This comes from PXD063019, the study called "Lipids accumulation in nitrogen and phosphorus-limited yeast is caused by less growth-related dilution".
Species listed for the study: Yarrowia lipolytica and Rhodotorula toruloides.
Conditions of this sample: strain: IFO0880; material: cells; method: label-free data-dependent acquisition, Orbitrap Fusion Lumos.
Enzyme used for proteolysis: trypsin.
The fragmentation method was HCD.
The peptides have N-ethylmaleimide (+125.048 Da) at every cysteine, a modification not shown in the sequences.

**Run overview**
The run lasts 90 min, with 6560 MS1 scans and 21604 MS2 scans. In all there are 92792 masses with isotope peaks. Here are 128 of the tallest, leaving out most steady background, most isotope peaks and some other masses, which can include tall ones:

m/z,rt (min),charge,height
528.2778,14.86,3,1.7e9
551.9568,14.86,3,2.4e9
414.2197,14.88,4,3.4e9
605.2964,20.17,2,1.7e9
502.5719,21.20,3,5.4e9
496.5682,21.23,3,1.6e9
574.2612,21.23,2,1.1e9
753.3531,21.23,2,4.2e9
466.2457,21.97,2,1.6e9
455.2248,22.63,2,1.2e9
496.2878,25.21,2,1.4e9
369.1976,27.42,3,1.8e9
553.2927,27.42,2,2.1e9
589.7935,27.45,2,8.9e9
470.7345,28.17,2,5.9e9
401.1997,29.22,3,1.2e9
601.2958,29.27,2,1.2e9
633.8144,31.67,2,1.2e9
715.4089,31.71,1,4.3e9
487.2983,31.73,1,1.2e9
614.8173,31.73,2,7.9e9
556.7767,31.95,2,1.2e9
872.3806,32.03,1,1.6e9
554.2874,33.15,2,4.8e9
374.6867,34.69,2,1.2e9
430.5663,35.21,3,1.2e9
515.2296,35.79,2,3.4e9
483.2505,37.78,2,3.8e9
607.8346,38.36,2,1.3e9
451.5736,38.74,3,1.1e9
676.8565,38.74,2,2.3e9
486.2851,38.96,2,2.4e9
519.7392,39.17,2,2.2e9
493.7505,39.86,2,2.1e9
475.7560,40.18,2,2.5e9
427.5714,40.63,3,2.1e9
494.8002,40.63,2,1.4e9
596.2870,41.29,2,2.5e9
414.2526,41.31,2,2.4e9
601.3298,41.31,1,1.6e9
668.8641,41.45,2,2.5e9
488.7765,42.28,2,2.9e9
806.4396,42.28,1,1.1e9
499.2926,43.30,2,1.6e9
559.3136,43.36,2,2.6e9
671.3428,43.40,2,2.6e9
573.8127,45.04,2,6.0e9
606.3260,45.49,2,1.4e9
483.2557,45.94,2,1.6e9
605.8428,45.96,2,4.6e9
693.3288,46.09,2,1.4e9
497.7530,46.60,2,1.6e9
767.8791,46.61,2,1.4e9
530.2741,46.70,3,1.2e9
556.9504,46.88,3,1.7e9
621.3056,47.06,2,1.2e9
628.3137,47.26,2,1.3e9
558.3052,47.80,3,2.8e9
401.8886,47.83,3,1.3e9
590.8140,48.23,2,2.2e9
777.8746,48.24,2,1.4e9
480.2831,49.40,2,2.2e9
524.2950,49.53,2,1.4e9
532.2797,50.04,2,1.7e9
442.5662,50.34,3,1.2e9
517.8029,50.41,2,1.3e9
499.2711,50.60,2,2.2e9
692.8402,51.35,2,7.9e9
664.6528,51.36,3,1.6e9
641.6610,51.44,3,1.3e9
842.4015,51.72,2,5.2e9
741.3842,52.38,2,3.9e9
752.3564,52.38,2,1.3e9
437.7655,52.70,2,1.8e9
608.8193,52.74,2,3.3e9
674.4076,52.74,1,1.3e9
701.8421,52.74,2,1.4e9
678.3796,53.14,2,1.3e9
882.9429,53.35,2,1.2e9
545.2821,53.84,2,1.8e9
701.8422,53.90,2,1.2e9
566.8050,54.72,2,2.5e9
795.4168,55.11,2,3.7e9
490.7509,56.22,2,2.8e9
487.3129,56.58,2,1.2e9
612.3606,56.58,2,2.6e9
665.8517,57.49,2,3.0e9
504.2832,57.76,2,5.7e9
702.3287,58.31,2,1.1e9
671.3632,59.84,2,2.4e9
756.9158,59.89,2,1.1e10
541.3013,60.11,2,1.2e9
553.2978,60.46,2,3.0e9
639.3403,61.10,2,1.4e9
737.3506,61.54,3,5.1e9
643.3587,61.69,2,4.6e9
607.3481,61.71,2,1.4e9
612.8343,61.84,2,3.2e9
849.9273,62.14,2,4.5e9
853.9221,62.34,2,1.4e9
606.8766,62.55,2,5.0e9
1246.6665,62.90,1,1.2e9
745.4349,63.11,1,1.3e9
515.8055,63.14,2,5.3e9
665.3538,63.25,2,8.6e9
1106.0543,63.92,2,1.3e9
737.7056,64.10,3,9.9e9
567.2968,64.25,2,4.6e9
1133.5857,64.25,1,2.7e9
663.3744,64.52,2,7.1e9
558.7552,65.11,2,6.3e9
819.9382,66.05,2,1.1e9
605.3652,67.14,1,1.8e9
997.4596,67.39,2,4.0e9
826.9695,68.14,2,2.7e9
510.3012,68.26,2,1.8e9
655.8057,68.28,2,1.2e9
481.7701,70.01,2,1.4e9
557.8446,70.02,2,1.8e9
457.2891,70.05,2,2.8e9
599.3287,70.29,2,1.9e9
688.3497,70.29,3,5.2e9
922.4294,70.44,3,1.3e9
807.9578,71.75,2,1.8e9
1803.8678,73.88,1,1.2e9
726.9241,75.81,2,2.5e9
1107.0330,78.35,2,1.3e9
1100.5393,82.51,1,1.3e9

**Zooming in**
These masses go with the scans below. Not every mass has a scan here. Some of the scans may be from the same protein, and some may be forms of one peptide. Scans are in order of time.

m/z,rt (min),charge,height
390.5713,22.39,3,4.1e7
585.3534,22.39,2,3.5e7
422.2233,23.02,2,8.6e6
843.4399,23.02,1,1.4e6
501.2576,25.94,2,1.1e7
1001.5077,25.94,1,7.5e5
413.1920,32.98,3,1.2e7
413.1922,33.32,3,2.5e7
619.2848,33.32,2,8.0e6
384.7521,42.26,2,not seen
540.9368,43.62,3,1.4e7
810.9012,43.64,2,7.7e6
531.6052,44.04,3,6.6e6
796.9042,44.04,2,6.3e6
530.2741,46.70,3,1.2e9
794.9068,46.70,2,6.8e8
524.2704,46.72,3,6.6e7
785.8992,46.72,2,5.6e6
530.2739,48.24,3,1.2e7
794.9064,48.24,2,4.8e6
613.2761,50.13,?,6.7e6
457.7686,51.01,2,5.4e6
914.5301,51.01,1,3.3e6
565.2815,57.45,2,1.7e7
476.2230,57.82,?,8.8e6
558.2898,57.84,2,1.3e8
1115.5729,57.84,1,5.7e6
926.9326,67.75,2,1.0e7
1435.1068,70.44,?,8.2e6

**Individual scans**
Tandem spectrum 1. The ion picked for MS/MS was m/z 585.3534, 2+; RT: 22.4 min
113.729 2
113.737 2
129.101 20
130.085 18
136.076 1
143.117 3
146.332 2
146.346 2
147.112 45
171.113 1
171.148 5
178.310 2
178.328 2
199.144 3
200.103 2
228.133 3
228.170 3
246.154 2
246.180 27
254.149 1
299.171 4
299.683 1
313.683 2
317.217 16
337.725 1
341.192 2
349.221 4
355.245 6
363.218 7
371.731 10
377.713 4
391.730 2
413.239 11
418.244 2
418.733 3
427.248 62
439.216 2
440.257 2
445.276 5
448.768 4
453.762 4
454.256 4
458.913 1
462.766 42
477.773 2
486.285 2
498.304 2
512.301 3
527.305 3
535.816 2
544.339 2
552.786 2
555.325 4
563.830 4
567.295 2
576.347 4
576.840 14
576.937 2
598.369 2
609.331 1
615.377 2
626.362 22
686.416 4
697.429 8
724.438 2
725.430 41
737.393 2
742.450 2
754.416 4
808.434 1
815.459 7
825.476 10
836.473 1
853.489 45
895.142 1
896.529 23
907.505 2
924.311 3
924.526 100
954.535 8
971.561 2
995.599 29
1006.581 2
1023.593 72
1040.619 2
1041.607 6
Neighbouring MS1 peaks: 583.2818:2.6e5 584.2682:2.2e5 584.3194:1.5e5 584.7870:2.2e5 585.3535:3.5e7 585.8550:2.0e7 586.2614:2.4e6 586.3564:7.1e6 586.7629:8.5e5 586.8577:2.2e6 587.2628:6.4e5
Fragment assignments: {"129.101": "y1-H2O", "130.085": "y1-NH3", "143.117": "internal AV-CO", "147.112": "y1", "171.113": "internal AV", "171.148": "a2", "199.144": "b2", "200.103": "internal QA", "228.133": "internal VQ", "228.170": "y2-H2O", "246.180": "y2", "299.171": "internal AVQ", "299.683": "y6-NH3++", "313.683": "b6++", "317.217": "y3", "355.245": "b3", "363.218": "b7++", "418.244": "b8-H2O++", "418.733": "b8-NH3++", "427.248": "b8++", "445.276": "y4", "453.762": "b9-H2O++", "454.256": "b9-NH3++", "462.766": "b9++", "477.773": "y9-NH3++", "486.285": "y9++", "512.301": "b10++", "527.305": "y10-NH3++", "535.816": "y10++", "544.339": "y5", "555.325": "b5", "576.347": "prec-H2O++", "576.840": "prec-NH3++", "598.369": "a6", "609.331": "b6-NH3", "615.377": "y6", "626.362": "b6", "686.416": "y7", "725.430": "b7", "815.459": "y8", "853.489": "b8", "896.529": "a9", "907.505": "b9-NH3", "924.526": "b9", "954.535": "y9-NH3", "971.561": "y9", "995.599": "a10", "1023.593": "b10"}
Putative peptide: VVREAAVQAVK
Confidence in the match: confident
Protein: Elongation factor 3 (FGENESH: predicted gene_12.28, A0A0K3CMT4)

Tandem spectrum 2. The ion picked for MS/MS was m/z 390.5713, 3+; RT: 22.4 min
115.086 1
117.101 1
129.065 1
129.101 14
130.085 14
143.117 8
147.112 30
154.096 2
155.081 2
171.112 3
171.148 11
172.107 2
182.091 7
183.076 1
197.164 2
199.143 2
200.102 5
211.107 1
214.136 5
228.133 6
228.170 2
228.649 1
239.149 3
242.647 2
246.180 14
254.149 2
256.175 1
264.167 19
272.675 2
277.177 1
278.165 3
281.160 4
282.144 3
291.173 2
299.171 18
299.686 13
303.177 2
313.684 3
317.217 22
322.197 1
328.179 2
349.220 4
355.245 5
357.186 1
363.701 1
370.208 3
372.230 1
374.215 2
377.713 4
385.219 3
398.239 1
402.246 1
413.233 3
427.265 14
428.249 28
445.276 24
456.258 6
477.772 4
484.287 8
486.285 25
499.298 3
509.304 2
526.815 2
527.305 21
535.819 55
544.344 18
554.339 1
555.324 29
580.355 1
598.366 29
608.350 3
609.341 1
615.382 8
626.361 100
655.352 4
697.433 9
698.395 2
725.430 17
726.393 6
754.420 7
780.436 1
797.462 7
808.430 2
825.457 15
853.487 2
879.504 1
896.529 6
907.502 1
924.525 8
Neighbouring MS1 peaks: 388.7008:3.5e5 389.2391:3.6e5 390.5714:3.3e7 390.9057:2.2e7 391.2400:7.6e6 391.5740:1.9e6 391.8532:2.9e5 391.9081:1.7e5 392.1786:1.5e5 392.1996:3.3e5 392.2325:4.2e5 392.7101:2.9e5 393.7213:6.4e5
Same neutral mass as scan 1, in a different charge state and at about the same time. Recurring here: that scan's y1, y2, y3, y4, y5, y6, y9++ and y10++.
Fragment assignments: {"129.101": "y1-H2O", "130.085": "y1-NH3", "143.117": "internal AV-CO", "147.112": "y1", "171.112": "internal AV", "171.148": "a2", "172.107": "internal QA-CO", "199.143": "b2", "200.102": "internal QA", "228.133": "internal VQ", "228.170": "y2-H2O", "242.647": "b4++", "246.180": "y2", "256.175": "internal VR", "272.675": "y5++", "278.165": "b5++", "299.171": "internal AVQ", "313.684": "b6++", "317.217": "y3", "355.245": "b3", "357.186": "internal REA", "370.208": "internal AAVQ", "385.219": "internal VRE", "398.239": "internal VQAV", "427.265": "y4-H2O", "428.249": "y4-NH3", "445.276": "y4", "456.258": "internal VREA", "477.772": "y9-NH3++", "484.287": "b4", "486.285": "y9++", "526.815": "y10-H2O++", "527.305": "y10-NH3++", "535.819": "y10++", "544.344": "y5", "555.324": "b5", "598.366": "a6", "608.350": "b6-H2O", "615.382": "y6", "626.361": "b6", "697.433": "a7", "725.430": "b7", "853.487": "b8", "896.529": "a9", "907.502": "b9-NH3", "924.525": "b9"}
Putative peptide: VVREAAVQAVK
Confidence in the match: confident
Protein: Elongation factor 3 (FGENESH: predicted gene_12.28, A0A0K3CMT4)

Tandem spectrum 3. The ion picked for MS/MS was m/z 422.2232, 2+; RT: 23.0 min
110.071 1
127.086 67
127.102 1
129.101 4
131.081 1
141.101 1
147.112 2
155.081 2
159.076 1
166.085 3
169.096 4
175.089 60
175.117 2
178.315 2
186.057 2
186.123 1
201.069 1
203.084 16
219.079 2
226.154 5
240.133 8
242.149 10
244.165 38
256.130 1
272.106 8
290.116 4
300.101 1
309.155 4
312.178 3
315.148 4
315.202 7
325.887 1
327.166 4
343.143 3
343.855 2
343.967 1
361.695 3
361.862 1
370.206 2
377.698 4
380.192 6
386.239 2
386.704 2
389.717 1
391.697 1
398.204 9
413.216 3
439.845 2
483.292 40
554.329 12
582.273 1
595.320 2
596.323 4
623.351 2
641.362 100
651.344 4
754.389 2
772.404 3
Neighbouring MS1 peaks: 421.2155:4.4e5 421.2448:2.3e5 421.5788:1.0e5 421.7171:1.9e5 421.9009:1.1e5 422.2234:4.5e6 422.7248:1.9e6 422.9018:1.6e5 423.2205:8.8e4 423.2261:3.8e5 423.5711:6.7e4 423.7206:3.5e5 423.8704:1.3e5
Fragment assignments: {"129.101": "y1-H2O", "131.081": "internal SA-CO", "141.101": "internal AP-CO", "147.112": "y1", "159.076": "internal SA", "169.096": "internal AP", "175.089": "a2", "201.069": "internal MS-H2O", "203.084": "b2", "219.079": "internal MS", "226.154": "y2-H2O", "240.133": "internal APA", "242.149": "y5++", "244.165": "y2", "256.130": "internal SAP", "272.106": "b3-H2O", "290.116": "b3", "312.178": "y7-H2O++", "315.202": "y3", "327.166": "internal SAPA", "343.143": "b4-H2O", "377.698": "y8-H2O++", "386.239": "y4", "386.704": "y8++", "413.216": "prec-H2O++", "483.292": "y5", "554.329": "y6", "582.273": "b7-H2O", "623.351": "y7-H2O", "641.362": "y7", "754.389": "y8-H2O", "772.404": "y8"}
Putative peptide: AMSAPAAPK
Confidence in the match: confident
Protein: Elongation factor 3 (FGENESH: predicted gene_12.28, A0A0K3CMT4)

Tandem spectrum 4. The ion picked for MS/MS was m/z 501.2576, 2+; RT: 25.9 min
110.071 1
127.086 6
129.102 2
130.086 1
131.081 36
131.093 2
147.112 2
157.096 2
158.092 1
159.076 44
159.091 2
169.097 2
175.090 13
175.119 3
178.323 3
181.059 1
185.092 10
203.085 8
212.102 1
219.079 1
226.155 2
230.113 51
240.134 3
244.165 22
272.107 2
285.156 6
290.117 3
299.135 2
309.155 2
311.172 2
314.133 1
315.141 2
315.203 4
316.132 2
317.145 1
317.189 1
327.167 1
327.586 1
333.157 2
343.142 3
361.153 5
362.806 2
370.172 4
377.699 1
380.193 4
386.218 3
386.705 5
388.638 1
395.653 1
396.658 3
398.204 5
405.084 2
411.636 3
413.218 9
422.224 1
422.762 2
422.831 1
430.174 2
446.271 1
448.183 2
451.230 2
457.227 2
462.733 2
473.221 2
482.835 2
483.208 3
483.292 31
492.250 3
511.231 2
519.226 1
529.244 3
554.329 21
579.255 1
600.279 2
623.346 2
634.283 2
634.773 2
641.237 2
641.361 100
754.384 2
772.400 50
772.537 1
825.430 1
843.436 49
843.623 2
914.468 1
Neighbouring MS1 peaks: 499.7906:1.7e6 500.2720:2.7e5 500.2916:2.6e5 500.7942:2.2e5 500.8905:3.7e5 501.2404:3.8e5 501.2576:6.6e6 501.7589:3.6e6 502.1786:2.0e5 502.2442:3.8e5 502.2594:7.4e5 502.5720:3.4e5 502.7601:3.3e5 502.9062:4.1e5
Relative to scan 3, the neutral mass is about 158.07 Da heavier. Shared peaks include that scan's y1, y2, y3, y5, y6, y7, y8 and y8++. Moved by the same mass: that scan's b2 to 361.153 (b4 here), b3 to 448.183 (b5 here).
Fragment assignments: {"129.102": "y1-H2O", "130.086": "y1-NH3", "131.081": "a2", "147.112": "y1", "159.076": "b2", "169.097": "internal AP", "175.090": "internal AM-CO", "203.085": "internal AM", "212.102": "b3-H2O", "219.079": "internal MS", "226.155": "y2-H2O", "230.113": "b3", "240.134": "internal APA", "244.165": "y2", "272.107": "internal AMS-H2O", "290.117": "internal AMS", "311.172": "internal APAA", "315.203": "y3", "327.167": "internal SAPA", "333.157": "a4", "343.142": "b4-H2O", "361.153": "b4", "377.699": "y8-H2O++", "386.705": "y8++", "413.218": "y9-H2O++", "422.224": "y9++", "430.174": "b5-H2O", "448.183": "b5", "483.292": "y5", "492.250": "prec-H2O++", "519.226": "b6", "554.329": "y6", "623.346": "y7-H2O", "641.361": "y7", "754.384": "y8-H2O", "772.400": "y8", "825.430": "y9-H2O", "843.436": "y9", "914.468": "y10"}
Putative peptide: SAAMSAPAAPK
Confidence in the match: confident
Protein: Elongation factor 3 (FGENESH: predicted gene_12.28, A0A0K3CMT4)

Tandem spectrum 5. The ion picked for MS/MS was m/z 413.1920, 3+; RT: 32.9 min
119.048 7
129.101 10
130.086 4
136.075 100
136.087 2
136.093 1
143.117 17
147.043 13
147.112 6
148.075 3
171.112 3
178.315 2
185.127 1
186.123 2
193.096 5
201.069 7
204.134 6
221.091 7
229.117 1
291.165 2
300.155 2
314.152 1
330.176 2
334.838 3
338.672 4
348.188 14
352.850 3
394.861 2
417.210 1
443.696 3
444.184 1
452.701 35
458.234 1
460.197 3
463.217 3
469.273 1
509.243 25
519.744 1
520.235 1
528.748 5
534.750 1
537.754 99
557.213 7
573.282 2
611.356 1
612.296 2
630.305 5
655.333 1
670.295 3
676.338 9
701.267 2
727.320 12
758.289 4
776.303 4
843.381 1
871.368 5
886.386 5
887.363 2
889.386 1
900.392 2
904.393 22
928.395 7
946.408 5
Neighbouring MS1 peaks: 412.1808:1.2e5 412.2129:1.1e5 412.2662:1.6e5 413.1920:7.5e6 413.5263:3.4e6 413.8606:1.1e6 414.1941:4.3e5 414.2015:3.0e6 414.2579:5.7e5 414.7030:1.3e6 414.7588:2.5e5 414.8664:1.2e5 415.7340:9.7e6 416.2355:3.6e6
Fragment assignments: {"129.101": "y1-H2O", "130.086": "y1-NH3", "136.075": "Imm-Y", "143.117": "internal GL-CO", "147.112": "y1", "171.112": "internal GL", "186.123": "y2-H2O", "193.096": "a2", "204.134": "y2", "221.091": "b2", "291.165": "y3", "330.176": "y4-H2O", "338.672": "y7++", "348.188": "y4", "443.696": "y8-H2O++", "444.184": "y8-NH3++", "452.701": "y8++", "463.217": "y5", "509.243": "y9++", "528.748": "y10-H2O++", "537.754": "y10++", "557.213": "internal CGRN[Deamidated]", "676.338": "y7", "886.386": "y8-H2O", "887.363": "y8-NH3", "904.393": "y8"}
Putative peptide: YGLCGRN[Deamidated]GSGK
Confidence in the match: confident
Protein: Elongation factor 3 (FGENESH: predicted gene_12.28, A0A0K3CMT4)

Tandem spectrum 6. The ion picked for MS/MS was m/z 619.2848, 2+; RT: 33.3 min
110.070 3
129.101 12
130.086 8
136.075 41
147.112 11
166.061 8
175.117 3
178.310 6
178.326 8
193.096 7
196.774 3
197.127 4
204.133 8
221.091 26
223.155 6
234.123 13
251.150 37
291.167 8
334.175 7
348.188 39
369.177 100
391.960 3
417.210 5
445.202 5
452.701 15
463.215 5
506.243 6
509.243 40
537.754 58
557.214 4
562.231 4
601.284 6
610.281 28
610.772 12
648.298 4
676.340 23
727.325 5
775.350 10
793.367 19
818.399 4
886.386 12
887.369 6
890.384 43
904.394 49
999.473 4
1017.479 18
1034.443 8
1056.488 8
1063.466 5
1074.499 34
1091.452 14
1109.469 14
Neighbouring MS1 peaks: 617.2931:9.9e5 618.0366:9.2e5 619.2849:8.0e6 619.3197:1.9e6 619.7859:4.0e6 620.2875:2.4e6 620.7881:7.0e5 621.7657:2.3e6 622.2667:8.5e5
Same neutral mass as scan 5, at another charge and at about the same time. Shared peaks include scan 5's y3, y4, y5, y7, y8, y8++, y9++ and y10++.
Fragment assignments: {"129.101": "y1-H2O", "130.086": "y1-NH3", "136.075": "Imm-Y", "147.112": "y1", "193.096": "a2", "204.133": "y2", "221.091": "b2", "291.167": "y3", "334.175": "b3", "348.188": "y4", "445.202": "y5-H2O", "452.701": "y8++", "463.215": "y5", "509.243": "y9++", "537.754": "y10++", "557.214": "internal CGRN[Deamidated]", "562.231": "b4", "610.281": "prec-H2O++", "610.772": "prec-NH3++", "676.340": "y7", "775.350": "b6", "886.386": "y8-H2O", "887.369": "y8-NH3", "890.384": "b7", "904.394": "y8", "999.473": "y9-H2O", "1017.479": "y9", "1034.443": "b9", "1056.488": "y10-H2O", "1063.466": "a10", "1074.499": "y10", "1091.452": "b10"}
Putative peptide: YGLCGRN[Deamidated]GSGK
Confidence in the match: confident
Protein: Elongation factor 3 (FGENESH: predicted gene_12.28, A0A0K3CMT4)

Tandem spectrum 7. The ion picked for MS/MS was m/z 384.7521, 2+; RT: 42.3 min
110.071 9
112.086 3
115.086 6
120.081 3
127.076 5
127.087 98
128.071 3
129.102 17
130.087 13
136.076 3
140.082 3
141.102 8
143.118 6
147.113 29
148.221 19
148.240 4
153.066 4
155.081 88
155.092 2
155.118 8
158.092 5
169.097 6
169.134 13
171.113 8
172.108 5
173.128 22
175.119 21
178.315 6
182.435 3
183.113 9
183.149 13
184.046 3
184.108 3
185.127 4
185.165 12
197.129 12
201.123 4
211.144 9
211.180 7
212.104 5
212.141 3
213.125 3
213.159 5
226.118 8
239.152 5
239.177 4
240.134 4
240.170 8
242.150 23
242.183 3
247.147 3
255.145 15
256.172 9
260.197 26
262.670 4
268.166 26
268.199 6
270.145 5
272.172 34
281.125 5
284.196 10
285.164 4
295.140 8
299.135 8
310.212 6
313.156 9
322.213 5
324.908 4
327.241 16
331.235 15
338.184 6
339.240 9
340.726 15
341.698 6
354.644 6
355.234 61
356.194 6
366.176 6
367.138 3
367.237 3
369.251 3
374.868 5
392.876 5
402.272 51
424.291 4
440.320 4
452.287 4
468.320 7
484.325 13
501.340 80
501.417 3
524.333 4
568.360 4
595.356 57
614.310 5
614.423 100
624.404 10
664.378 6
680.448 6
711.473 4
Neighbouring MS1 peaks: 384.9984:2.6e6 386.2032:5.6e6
Fragment assignments: {"127.087": "a2", "129.102": "y1-H2O", "130.087": "y1-NH3", "143.118": "internal VA-CO", "147.113": "y1", "155.081": "b2", "171.113": "internal VA", "183.149": "internal PL-CO", "185.127": "internal AI", "185.165": "internal LV-CO", "211.144": "internal PL", "213.159": "internal LV", "240.170": "a3", "242.150": "internal VAA", "260.197": "y2", "268.166": "b3", "284.196": "internal LVA", "310.212": "internal PLV", "331.235": "y3", "339.240": "a4", "355.234": "internal LVAA", "367.237": "b4", "402.272": "y4", "452.287": "internal PLVAA", "501.340": "y5", "614.423": "y6", "711.473": "y7"}
Putative peptide: GPLVAAIK
Confidence in the match: confident
Protein: Elongation factor 3 (FGENESH: predicted gene_12.28, A0A0K3CMT4)

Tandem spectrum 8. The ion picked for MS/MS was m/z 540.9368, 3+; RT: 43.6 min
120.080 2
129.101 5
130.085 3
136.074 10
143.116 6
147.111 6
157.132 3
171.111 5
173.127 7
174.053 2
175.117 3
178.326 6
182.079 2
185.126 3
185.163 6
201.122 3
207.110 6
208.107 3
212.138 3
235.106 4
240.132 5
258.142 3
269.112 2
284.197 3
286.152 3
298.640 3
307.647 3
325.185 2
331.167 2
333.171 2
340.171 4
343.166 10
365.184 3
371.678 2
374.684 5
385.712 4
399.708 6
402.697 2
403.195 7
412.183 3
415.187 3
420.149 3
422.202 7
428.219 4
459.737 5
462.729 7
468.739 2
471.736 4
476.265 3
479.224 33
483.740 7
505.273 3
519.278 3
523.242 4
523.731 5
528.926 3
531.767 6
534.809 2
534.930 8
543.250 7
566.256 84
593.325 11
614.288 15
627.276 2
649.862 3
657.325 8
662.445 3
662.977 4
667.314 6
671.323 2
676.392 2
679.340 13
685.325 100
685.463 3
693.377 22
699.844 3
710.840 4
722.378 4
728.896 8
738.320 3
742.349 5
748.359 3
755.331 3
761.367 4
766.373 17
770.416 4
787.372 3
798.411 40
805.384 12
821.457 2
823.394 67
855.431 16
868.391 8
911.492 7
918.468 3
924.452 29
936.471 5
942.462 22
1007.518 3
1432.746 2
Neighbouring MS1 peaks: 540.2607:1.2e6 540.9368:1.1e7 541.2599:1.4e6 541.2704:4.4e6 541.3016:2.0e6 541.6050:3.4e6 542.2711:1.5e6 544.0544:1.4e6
Fragment assignments: {"129.101": "y1-H2O", "130.085": "y1-NH3", "143.116": "internal IG-CO", "147.111": "y1", "157.132": "internal AI-CO", "171.111": "internal IG", "173.127": "internal SL-CO", "185.126": "internal AI", "201.122": "internal SL", "286.152": "b2", "298.640": "b5-H2O++", "307.647": "b5++", "331.167": "y6-H2O++", "340.171": "y6++", "343.166": "b6++", "365.184": "y2", "374.684": "y7-H2O++", "399.708": "b7++", "403.195": "y8-H2O++", "420.149": "internal SGGW[Dioxidation]", "422.202": "y3", "428.219": "b8++", "459.737": "y9-H2O++", "462.729": "b9-H2O++", "468.739": "y9++", "471.736": "b9++", "479.224": "y4", "519.278": "b10-H2O++", "534.930": "prec-H2O+++", "543.250": "b4", "566.256": "y5", "614.288": "b5", "667.314": "b6-H2O", "679.340": "y6", "685.325": "b6", "748.359": "y7-H2O", "766.373": "y7", "770.416": "a7", "798.411": "b7", "805.384": "y8-H2O", "823.394": "y8", "855.431": "b8", "918.468": "y9-H2O", "924.452": "b9-H2O", "936.471": "y9", "942.462": "b9", "1007.518": "y10"}
Putative peptide: ERQEAAIGSLSGGW[Dioxidation]K
Confidence in the match: probable
Protein: Elongation factor 3 (FGENESH: predicted gene_12.28, A0A0K3CMT4)

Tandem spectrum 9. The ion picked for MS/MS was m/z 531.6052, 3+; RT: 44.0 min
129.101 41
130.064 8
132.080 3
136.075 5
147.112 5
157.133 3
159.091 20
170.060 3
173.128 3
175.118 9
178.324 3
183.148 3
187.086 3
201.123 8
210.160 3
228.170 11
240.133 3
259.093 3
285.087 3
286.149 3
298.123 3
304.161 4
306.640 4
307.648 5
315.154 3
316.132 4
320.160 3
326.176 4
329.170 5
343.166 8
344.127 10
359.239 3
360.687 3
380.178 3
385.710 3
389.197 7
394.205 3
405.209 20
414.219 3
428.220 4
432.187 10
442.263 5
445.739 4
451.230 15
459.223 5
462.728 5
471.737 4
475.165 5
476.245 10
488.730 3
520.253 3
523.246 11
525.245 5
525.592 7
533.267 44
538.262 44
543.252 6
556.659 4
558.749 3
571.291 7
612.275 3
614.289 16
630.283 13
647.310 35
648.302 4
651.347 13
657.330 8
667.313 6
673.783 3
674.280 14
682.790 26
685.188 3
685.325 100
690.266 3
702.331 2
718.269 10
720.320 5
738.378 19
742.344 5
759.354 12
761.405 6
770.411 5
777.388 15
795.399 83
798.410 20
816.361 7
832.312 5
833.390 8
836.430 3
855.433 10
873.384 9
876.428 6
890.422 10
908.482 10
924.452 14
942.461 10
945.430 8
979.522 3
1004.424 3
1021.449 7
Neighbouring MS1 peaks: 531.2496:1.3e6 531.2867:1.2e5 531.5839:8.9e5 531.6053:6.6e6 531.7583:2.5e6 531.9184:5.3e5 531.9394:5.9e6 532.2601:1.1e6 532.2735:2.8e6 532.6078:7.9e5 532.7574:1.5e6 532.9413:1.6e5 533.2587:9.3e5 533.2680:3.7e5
Relative to scan 8, the neutral mass is about 27.99 Da lighter. Shared peaks include scan 8's b6, b6++, b7, b8, b8++, b9, b9++ and y1. Shifted by that mass, divided by the ion's charge: scan 8's y3 to 394.205, y4 to 451.230, y5 to 538.262, y6 to 651.347, y6++ to 326.176.
Fragment assignments: {"129.101": "y1-H2O", "147.112": "y1", "159.091": "Imm-W", "173.128": "internal SL-CO", "201.123": "internal SL", "286.149": "b2", "307.648": "b5++", "320.160": "y2-NH3", "326.176": "y6++", "343.166": "b6++", "360.687": "y7-H2O++", "389.197": "y8-H2O++", "394.205": "y3", "428.220": "b8++", "445.739": "y9-H2O++", "451.230": "y4", "462.728": "b9-H2O++", "471.737": "b9++", "520.253": "y5-H2O", "525.245": "b4-H2O", "538.262": "y5", "543.252": "b4", "614.289": "b5", "651.347": "y6", "657.330": "a6", "667.313": "b6-H2O", "685.325": "b6", "738.378": "y7", "770.411": "a7", "777.388": "y8-H2O", "795.399": "y8", "798.410": "b7", "855.433": "b8", "908.482": "y9", "924.452": "b9-H2O", "942.461": "b9", "979.522": "y10"}
Putative peptide: ERQEAAIGSLSGGW[Trp->Kynurenin]K
Confidence in the match: probable
Protein: Elongation factor 3 (FGENESH: predicted gene_12.28, A0A0K3CMT4)

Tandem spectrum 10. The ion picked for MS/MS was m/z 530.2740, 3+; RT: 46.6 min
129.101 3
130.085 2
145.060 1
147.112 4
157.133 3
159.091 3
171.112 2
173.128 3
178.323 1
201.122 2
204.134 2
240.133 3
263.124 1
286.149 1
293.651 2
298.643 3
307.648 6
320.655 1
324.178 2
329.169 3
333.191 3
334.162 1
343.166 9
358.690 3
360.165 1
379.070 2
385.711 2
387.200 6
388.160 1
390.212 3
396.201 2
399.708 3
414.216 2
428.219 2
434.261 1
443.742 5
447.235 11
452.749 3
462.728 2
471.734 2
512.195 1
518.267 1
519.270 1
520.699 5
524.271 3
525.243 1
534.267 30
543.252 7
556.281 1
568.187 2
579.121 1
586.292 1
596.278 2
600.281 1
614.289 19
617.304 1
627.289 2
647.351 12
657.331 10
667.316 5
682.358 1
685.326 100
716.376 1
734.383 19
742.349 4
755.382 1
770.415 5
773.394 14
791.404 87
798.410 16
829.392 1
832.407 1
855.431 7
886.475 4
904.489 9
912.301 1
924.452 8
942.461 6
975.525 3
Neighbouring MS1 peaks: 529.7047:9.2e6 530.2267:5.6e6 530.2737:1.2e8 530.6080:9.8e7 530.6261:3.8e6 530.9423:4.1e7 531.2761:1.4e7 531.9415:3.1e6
Against scan 9, this peptide measures about 3.99 Da lighter. Shared peaks include scan 9's b6, b6++, b7, b8, b8++, b9, b9++ and y1. Shifted by that mass, divided by the ion's charge: that scan's y3 to 390.212, y4 to 447.235, y5 to 534.267, y6 to 647.351, y6++ to 324.178.
Fragment assignments: {"129.101": "y1-H2O", "130.085": "y1-NH3", "145.060": "internal GS", "147.112": "y1", "159.091": "Imm-W", "171.112": "internal IG", "173.128": "internal SL-CO", "201.122": "internal SL", "263.124": "b4-H2O++", "286.149": "b2", "298.643": "b5-H2O++", "307.648": "b5++", "324.178": "y6++", "333.191": "y2", "334.162": "b6-H2O++", "343.166": "b6++", "358.690": "y7-H2O++", "387.200": "y8-H2O++", "388.160": "internal SGGW", "390.212": "y3", "399.708": "b7++", "428.219": "b8++", "443.742": "y9-H2O++", "447.235": "y4", "452.749": "y9++", "462.728": "b9-H2O++", "471.734": "b9++", "519.270": "b10-H2O++", "524.271": "prec-H2O+++", "525.243": "b4-H2O", "534.267": "y5", "543.252": "b4", "586.292": "a5", "596.278": "b5-H2O", "614.289": "b5", "647.351": "y6", "657.331": "a6", "667.316": "b6-H2O", "685.326": "b6", "716.376": "y7-H2O", "734.383": "y7", "770.415": "a7", "773.394": "y8-H2O", "791.404": "y8", "798.410": "b7", "855.431": "b8", "886.475": "y9-H2O", "904.489": "y9", "924.452": "b9-H2O", "942.461": "b9", "975.525": "y10"}
Putative peptide: ERQEAAIGSLSGGWK
Confidence in the match: confident
Protein: Elongation factor 3 (FGENESH: predicted gene_12.28, A0A0K3CMT4)

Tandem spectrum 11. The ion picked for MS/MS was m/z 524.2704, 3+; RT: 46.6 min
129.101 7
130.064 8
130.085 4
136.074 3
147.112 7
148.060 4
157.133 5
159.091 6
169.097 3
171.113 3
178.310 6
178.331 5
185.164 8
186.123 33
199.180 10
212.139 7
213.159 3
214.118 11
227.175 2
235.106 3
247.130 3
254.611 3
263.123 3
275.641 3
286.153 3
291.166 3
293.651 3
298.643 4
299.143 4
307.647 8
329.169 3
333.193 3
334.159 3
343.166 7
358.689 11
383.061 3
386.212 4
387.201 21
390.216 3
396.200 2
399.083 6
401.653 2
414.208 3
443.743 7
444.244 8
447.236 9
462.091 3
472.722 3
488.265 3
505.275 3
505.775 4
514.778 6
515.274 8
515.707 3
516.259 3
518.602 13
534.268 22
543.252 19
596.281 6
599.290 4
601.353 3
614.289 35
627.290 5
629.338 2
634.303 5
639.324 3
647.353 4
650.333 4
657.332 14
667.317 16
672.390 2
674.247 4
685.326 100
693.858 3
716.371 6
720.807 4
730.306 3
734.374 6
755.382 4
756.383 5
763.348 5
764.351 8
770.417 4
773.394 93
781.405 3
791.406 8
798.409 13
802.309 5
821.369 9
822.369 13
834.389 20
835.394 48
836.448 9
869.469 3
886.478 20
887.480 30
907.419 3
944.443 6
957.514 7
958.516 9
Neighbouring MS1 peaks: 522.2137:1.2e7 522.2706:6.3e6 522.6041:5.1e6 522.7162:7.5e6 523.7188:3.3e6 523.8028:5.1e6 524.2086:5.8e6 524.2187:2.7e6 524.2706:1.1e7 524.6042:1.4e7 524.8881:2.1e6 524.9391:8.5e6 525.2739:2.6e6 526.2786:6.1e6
Compared with scan 10, this peptide measures about 18.01 Da lighter. Shared peaks include that scan's b6++, b7, y1, y2, y3, y4, y5 and y6. Moved by the same mass, divided by the ion's charge: scan 10's y7 to 716.371, y8 to 773.394, y9 to 886.478, y9++ to 443.743, y10 to 957.514.
Fragment assignments: {"129.101": "y1-H2O", "130.085": "y1-NH3", "147.112": "y1", "159.091": "Imm-W", "171.113": "internal IG", "263.123": "b4-H2O++", "286.153": "b2", "298.643": "b5-H2O++", "307.647": "b5++", "333.193": "y2", "334.159": "b6-H2O++", "343.166": "b6++", "358.689": "y7++", "386.212": "a3", "387.201": "y8++", "390.216": "y3", "396.200": "b3-H2O", "414.208": "b3", "443.743": "y9++", "447.236": "y4", "505.775": "y11-H2O++", "514.778": "y11++", "516.259": "y5-H2O", "534.268": "y5", "543.252": "b4", "596.281": "b5-H2O", "614.289": "b5", "629.338": "y6-H2O", "647.353": "y6", "657.332": "a6", "667.317": "b6-H2O", "685.326": "b6", "716.371": "y7", "755.382": "y8-H2O", "770.417": "a7", "773.394": "y8", "798.409": "b7", "886.478": "y9", "907.419": "b9-NH3", "957.514": "y10"}
Putative peptide: ERQEAAIGS[Dehydrated]LSGGWK
Confidence in the match: probable
Protein: Elongation factor 3 (FGENESH: predicted gene_12.28, A0A0K3CMT4)

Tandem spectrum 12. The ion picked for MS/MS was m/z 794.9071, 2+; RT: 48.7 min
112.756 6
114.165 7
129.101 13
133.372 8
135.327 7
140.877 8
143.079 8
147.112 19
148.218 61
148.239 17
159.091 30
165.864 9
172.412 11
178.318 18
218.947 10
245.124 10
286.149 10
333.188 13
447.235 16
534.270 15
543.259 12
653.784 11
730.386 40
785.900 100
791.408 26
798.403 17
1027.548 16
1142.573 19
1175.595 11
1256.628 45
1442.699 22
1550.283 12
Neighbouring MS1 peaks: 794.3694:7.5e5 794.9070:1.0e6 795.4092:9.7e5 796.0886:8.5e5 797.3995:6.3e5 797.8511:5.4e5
The same neutral mass as scan 10, in a different charge state, but 2 min later. The peaks in common include scan 10's b2, b4, b7, y1, y2, y4, y5 and y8.
Fragment assignments: {"129.101": "y1-H2O", "147.112": "y1", "159.091": "Imm-W", "286.149": "b2", "333.188": "y2", "447.235": "y4", "534.270": "y5", "543.259": "b4", "730.386": "y14++", "785.900": "prec-H2O++", "791.408": "y8", "798.403": "b7", "1142.573": "b11", "1175.595": "y12", "1256.628": "b13", "1442.699": "b14"}
Putative peptide: ERQEAAIGSLSGGWK
Confidence in the match: confident
Protein: Elongation factor 3 (FGENESH: predicted gene_12.28, A0A0K3CMT4)

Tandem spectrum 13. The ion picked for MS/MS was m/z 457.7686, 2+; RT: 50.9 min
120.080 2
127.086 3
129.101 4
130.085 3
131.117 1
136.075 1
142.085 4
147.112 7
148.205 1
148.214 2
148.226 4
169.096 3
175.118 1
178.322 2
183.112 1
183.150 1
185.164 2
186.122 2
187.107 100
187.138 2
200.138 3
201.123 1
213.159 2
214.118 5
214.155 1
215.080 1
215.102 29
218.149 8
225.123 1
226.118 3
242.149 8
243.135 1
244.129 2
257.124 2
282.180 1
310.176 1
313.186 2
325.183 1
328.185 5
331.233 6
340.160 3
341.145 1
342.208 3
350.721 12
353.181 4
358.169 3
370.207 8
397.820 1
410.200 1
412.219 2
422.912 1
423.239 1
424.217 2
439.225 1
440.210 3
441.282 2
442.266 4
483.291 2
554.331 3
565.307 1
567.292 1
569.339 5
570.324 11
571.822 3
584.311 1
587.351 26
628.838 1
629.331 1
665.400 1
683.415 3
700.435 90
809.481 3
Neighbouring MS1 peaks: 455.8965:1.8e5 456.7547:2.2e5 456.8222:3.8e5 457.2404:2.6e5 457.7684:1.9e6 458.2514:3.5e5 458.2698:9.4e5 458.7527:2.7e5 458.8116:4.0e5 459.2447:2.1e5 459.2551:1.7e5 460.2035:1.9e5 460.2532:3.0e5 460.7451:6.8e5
Fragment assignments: {"129.101": "y1-H2O", "130.085": "y1-NH3", "147.112": "y1", "185.164": "internal VL-CO", "187.107": "a2", "200.138": "y2-H2O", "201.123": "y2-NH3", "213.159": "internal VL", "214.155": "internal LQ-CO", "215.102": "b2", "218.149": "y2", "242.149": "internal LQ", "257.124": "internal QQ", "310.176": "b3-H2O", "313.186": "internal QLA", "328.185": "b3", "331.233": "y3", "342.208": "y6-NH3++", "350.721": "y6++", "370.207": "internal LQQ", "441.282": "y4-H2O", "442.266": "y4-NH3", "483.291": "internal LQQL", "570.324": "y5-NH3", "587.351": "y5", "683.415": "y6-NH3", "700.435": "y6"}
Putative peptide: DVLQQLAK
Confidence in the match: probable
Protein: Elongation factor 3 (FGENESH: predicted gene_12.28, A0A0K3CMT4)

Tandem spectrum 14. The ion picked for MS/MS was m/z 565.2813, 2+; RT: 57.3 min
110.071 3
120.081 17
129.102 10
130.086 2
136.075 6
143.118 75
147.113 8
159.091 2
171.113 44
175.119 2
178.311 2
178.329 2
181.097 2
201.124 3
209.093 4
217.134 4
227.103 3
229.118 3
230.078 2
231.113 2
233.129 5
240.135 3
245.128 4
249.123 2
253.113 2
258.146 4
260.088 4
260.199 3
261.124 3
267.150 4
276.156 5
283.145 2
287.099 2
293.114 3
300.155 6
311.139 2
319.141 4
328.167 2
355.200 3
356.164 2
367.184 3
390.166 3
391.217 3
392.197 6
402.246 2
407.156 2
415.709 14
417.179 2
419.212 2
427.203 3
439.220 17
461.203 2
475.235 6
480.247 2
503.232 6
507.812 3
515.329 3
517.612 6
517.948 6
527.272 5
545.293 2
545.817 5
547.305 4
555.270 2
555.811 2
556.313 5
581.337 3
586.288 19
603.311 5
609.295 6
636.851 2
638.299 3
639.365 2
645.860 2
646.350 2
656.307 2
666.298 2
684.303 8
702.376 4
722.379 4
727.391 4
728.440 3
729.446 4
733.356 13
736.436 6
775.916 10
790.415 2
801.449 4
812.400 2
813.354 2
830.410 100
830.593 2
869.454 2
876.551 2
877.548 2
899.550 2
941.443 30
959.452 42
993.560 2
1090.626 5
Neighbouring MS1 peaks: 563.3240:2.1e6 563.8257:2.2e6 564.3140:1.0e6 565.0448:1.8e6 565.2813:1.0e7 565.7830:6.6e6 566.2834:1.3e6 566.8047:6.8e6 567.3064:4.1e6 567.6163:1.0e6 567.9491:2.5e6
Fragment assignments: {"120.081": "Imm-F", "129.102": "y1-H2O", "130.086": "y1-NH3", "136.075": "Imm-Y", "143.118": "a2", "147.113": "y1", "171.113": "b2", "201.124": "internal VE-CO", "209.093": "internal EP-H2O", "217.134": "internal PF-CO", "227.103": "internal EP", "229.118": "internal VE", "245.128": "internal PF", "258.146": "y2-H2O", "276.156": "y2", "283.145": "internal FY-CO", "293.114": "internal YE", "300.155": "b3", "311.139": "internal FY", "367.184": "y5++", "392.197": "internal PFF", "415.709": "y6++", "439.220": "y3", "586.288": "y4", "684.303": "internal PFFYE", "733.356": "y5", "812.400": "y6-H2O", "830.410": "y6", "941.443": "y7-H2O", "959.452": "y7"}
Putative peptide: AVEPFFYEK
Confidence in the match: confident
Protein: Elongation factor 3 (FGENESH: predicted gene_12.28, A0A0K3CMT4)

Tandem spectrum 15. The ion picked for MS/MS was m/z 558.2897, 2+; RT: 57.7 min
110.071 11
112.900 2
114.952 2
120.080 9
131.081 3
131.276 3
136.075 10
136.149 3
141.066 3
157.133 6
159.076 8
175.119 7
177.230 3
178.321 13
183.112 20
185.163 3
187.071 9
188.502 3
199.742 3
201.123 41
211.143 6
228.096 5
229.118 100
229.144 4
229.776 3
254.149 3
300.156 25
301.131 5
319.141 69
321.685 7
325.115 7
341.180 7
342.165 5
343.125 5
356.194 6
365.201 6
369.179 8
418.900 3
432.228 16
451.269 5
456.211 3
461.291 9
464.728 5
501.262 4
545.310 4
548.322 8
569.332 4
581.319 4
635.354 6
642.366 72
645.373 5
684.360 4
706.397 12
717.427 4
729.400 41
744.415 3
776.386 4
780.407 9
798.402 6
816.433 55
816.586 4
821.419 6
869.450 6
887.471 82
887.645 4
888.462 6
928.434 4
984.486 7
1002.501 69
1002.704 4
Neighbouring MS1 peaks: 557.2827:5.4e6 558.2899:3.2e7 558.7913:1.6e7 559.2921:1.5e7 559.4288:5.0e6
Fragment assignments: {"110.071": "Imm-H", "131.081": "internal AS-CO", "136.075": "Imm-Y", "141.066": "internal AS-H2O", "159.076": "internal AS", "187.071": "internal DA", "201.123": "a2", "211.143": "internal PL", "229.118": "b2", "300.156": "b3", "301.131": "y2-H2O", "319.141": "y2", "321.685": "y5++", "356.194": "y6-H2O++", "365.201": "y6++", "369.179": "b4-H2O", "432.228": "y3", "456.211": "b5-H2O", "461.291": "internal PLIH", "545.310": "y4", "642.366": "y5", "684.360": "b7", "729.400": "y6", "816.433": "y7", "869.450": "y8-H2O", "887.471": "y8", "984.486": "y9-H2O", "1002.501": "y9"}
Putative peptide: LDASSPLIHY
Confidence in the match: confident
Protein: Elongation factor 3 (FGENESH: predicted gene_12.28, A0A0K3CMT4)

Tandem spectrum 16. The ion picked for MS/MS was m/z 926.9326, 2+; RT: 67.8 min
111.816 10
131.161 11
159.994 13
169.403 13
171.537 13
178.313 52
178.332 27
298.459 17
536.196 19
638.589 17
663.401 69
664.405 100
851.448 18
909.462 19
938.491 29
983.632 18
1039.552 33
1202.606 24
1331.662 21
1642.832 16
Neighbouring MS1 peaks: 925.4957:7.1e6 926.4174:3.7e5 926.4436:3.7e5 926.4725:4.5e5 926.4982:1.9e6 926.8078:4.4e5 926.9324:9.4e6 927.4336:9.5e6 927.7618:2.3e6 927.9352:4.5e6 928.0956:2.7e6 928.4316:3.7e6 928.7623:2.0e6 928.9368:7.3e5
Fragment assignments: {"851.448": "y7", "938.491": "y8", "1039.552": "y9", "1202.606": "y10", "1331.662": "y11"}
Putative peptide: TAGEYEYTSLADYTLR
Confidence in the match: probable
Protein: Voltage gated chloride channel domain-containing protein (AAT19DRAFT_13261, A0A2T0AE05)

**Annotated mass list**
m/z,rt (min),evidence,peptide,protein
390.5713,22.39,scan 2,VVREAAVQAVK,Elongation factor 3 (A0A0K3CMT4)
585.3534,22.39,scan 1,VVREAAVQAVK,Elongation factor 3 (A0A0K3CMT4)
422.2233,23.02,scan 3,AMSAPAAPK,Elongation factor 3 (A0A0K3CMT4)
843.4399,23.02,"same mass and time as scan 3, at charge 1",AMSAPAAPK,Elongation factor 3 (A0A0K3CMT4)
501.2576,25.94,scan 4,SAAMSAPAAPK,Elongation factor 3 (A0A0K3CMT4)
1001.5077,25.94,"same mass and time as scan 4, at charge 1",SAAMSAPAAPK,Elongation factor 3 (A0A0K3CMT4)
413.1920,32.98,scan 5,YGLCGRN[Deamidated]GSGK,Elongation factor 3 (A0A0K3CMT4)
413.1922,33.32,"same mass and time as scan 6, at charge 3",YGLCGRN[Deamidated]GSGK,Elongation factor 3 (A0A0K3CMT4)
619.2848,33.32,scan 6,YGLCGRN[Deamidated]GSGK,Elongation factor 3 (A0A0K3CMT4)
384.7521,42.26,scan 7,GPLVAAIK,Elongation factor 3 (A0A0K3CMT4)
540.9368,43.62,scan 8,ERQEAAIGSLSGGW[Dioxidation]K,Elongation factor 3 (A0A0K3CMT4)
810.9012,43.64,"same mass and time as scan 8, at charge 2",ERQEAAIGSLSGGW[Dioxidation]K,Elongation factor 3 (A0A0K3CMT4)
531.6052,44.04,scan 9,ERQEAAIGSLSGGW[Trp->Kynurenin]K,Elongation factor 3 (A0A0K3CMT4)
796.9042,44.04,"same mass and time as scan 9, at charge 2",ERQEAAIGSLSGGW[Trp->Kynurenin]K,Elongation factor 3 (A0A0K3CMT4)
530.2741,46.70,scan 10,ERQEAAIGSLSGGWK,Elongation factor 3 (A0A0K3CMT4)
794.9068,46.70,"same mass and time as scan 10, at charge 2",ERQEAAIGSLSGGWK,Elongation factor 3 (A0A0K3CMT4)
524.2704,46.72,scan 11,ERQEAAIGS[Dehydrated]LSGGWK,Elongation factor 3 (A0A0K3CMT4)
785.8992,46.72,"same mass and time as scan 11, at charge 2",ERQEAAIGS[Dehydrated]LSGGWK,Elongation factor 3 (A0A0K3CMT4)
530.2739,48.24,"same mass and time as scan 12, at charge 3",ERQEAAIGSLSGGWK,Elongation factor 3 (A0A0K3CMT4)
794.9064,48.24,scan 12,ERQEAAIGSLSGGWK,Elongation factor 3 (A0A0K3CMT4)
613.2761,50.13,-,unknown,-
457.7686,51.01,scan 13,DVLQQLAK,Elongation factor 3 (A0A0K3CMT4)
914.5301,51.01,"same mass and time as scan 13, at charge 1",DVLQQLAK,Elongation factor 3 (A0A0K3CMT4)
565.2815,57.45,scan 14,AVEPFFYEK,Elongation factor 3 (A0A0K3CMT4)
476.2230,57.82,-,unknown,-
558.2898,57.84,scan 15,LDASSPLIHY,Elongation factor 3 (A0A0K3CMT4)
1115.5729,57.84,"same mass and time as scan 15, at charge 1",LDASSPLIHY,Elongation factor 3 (A0A0K3CMT4)
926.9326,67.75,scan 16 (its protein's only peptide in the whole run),TAGEYEYTSLADYTLR,Voltage gated chloride channel domain-containing protein (A0A2T0AE05) (rests on one peptide)
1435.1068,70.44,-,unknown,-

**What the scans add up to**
- Scans 1, 2, 3, 4, 5, 6, 7, 8, 9, 10, 11, 12, 13, 14 and 15: 9 peptides of Elongation factor 3 (FGENESH: predicted gene_12.28, A0A0K3CMT4). These scans cover residues 3-13, 108-116, 132-142, 371-378, 386-395, 441-448, 494-504 and 572-586 of its 1073 residues.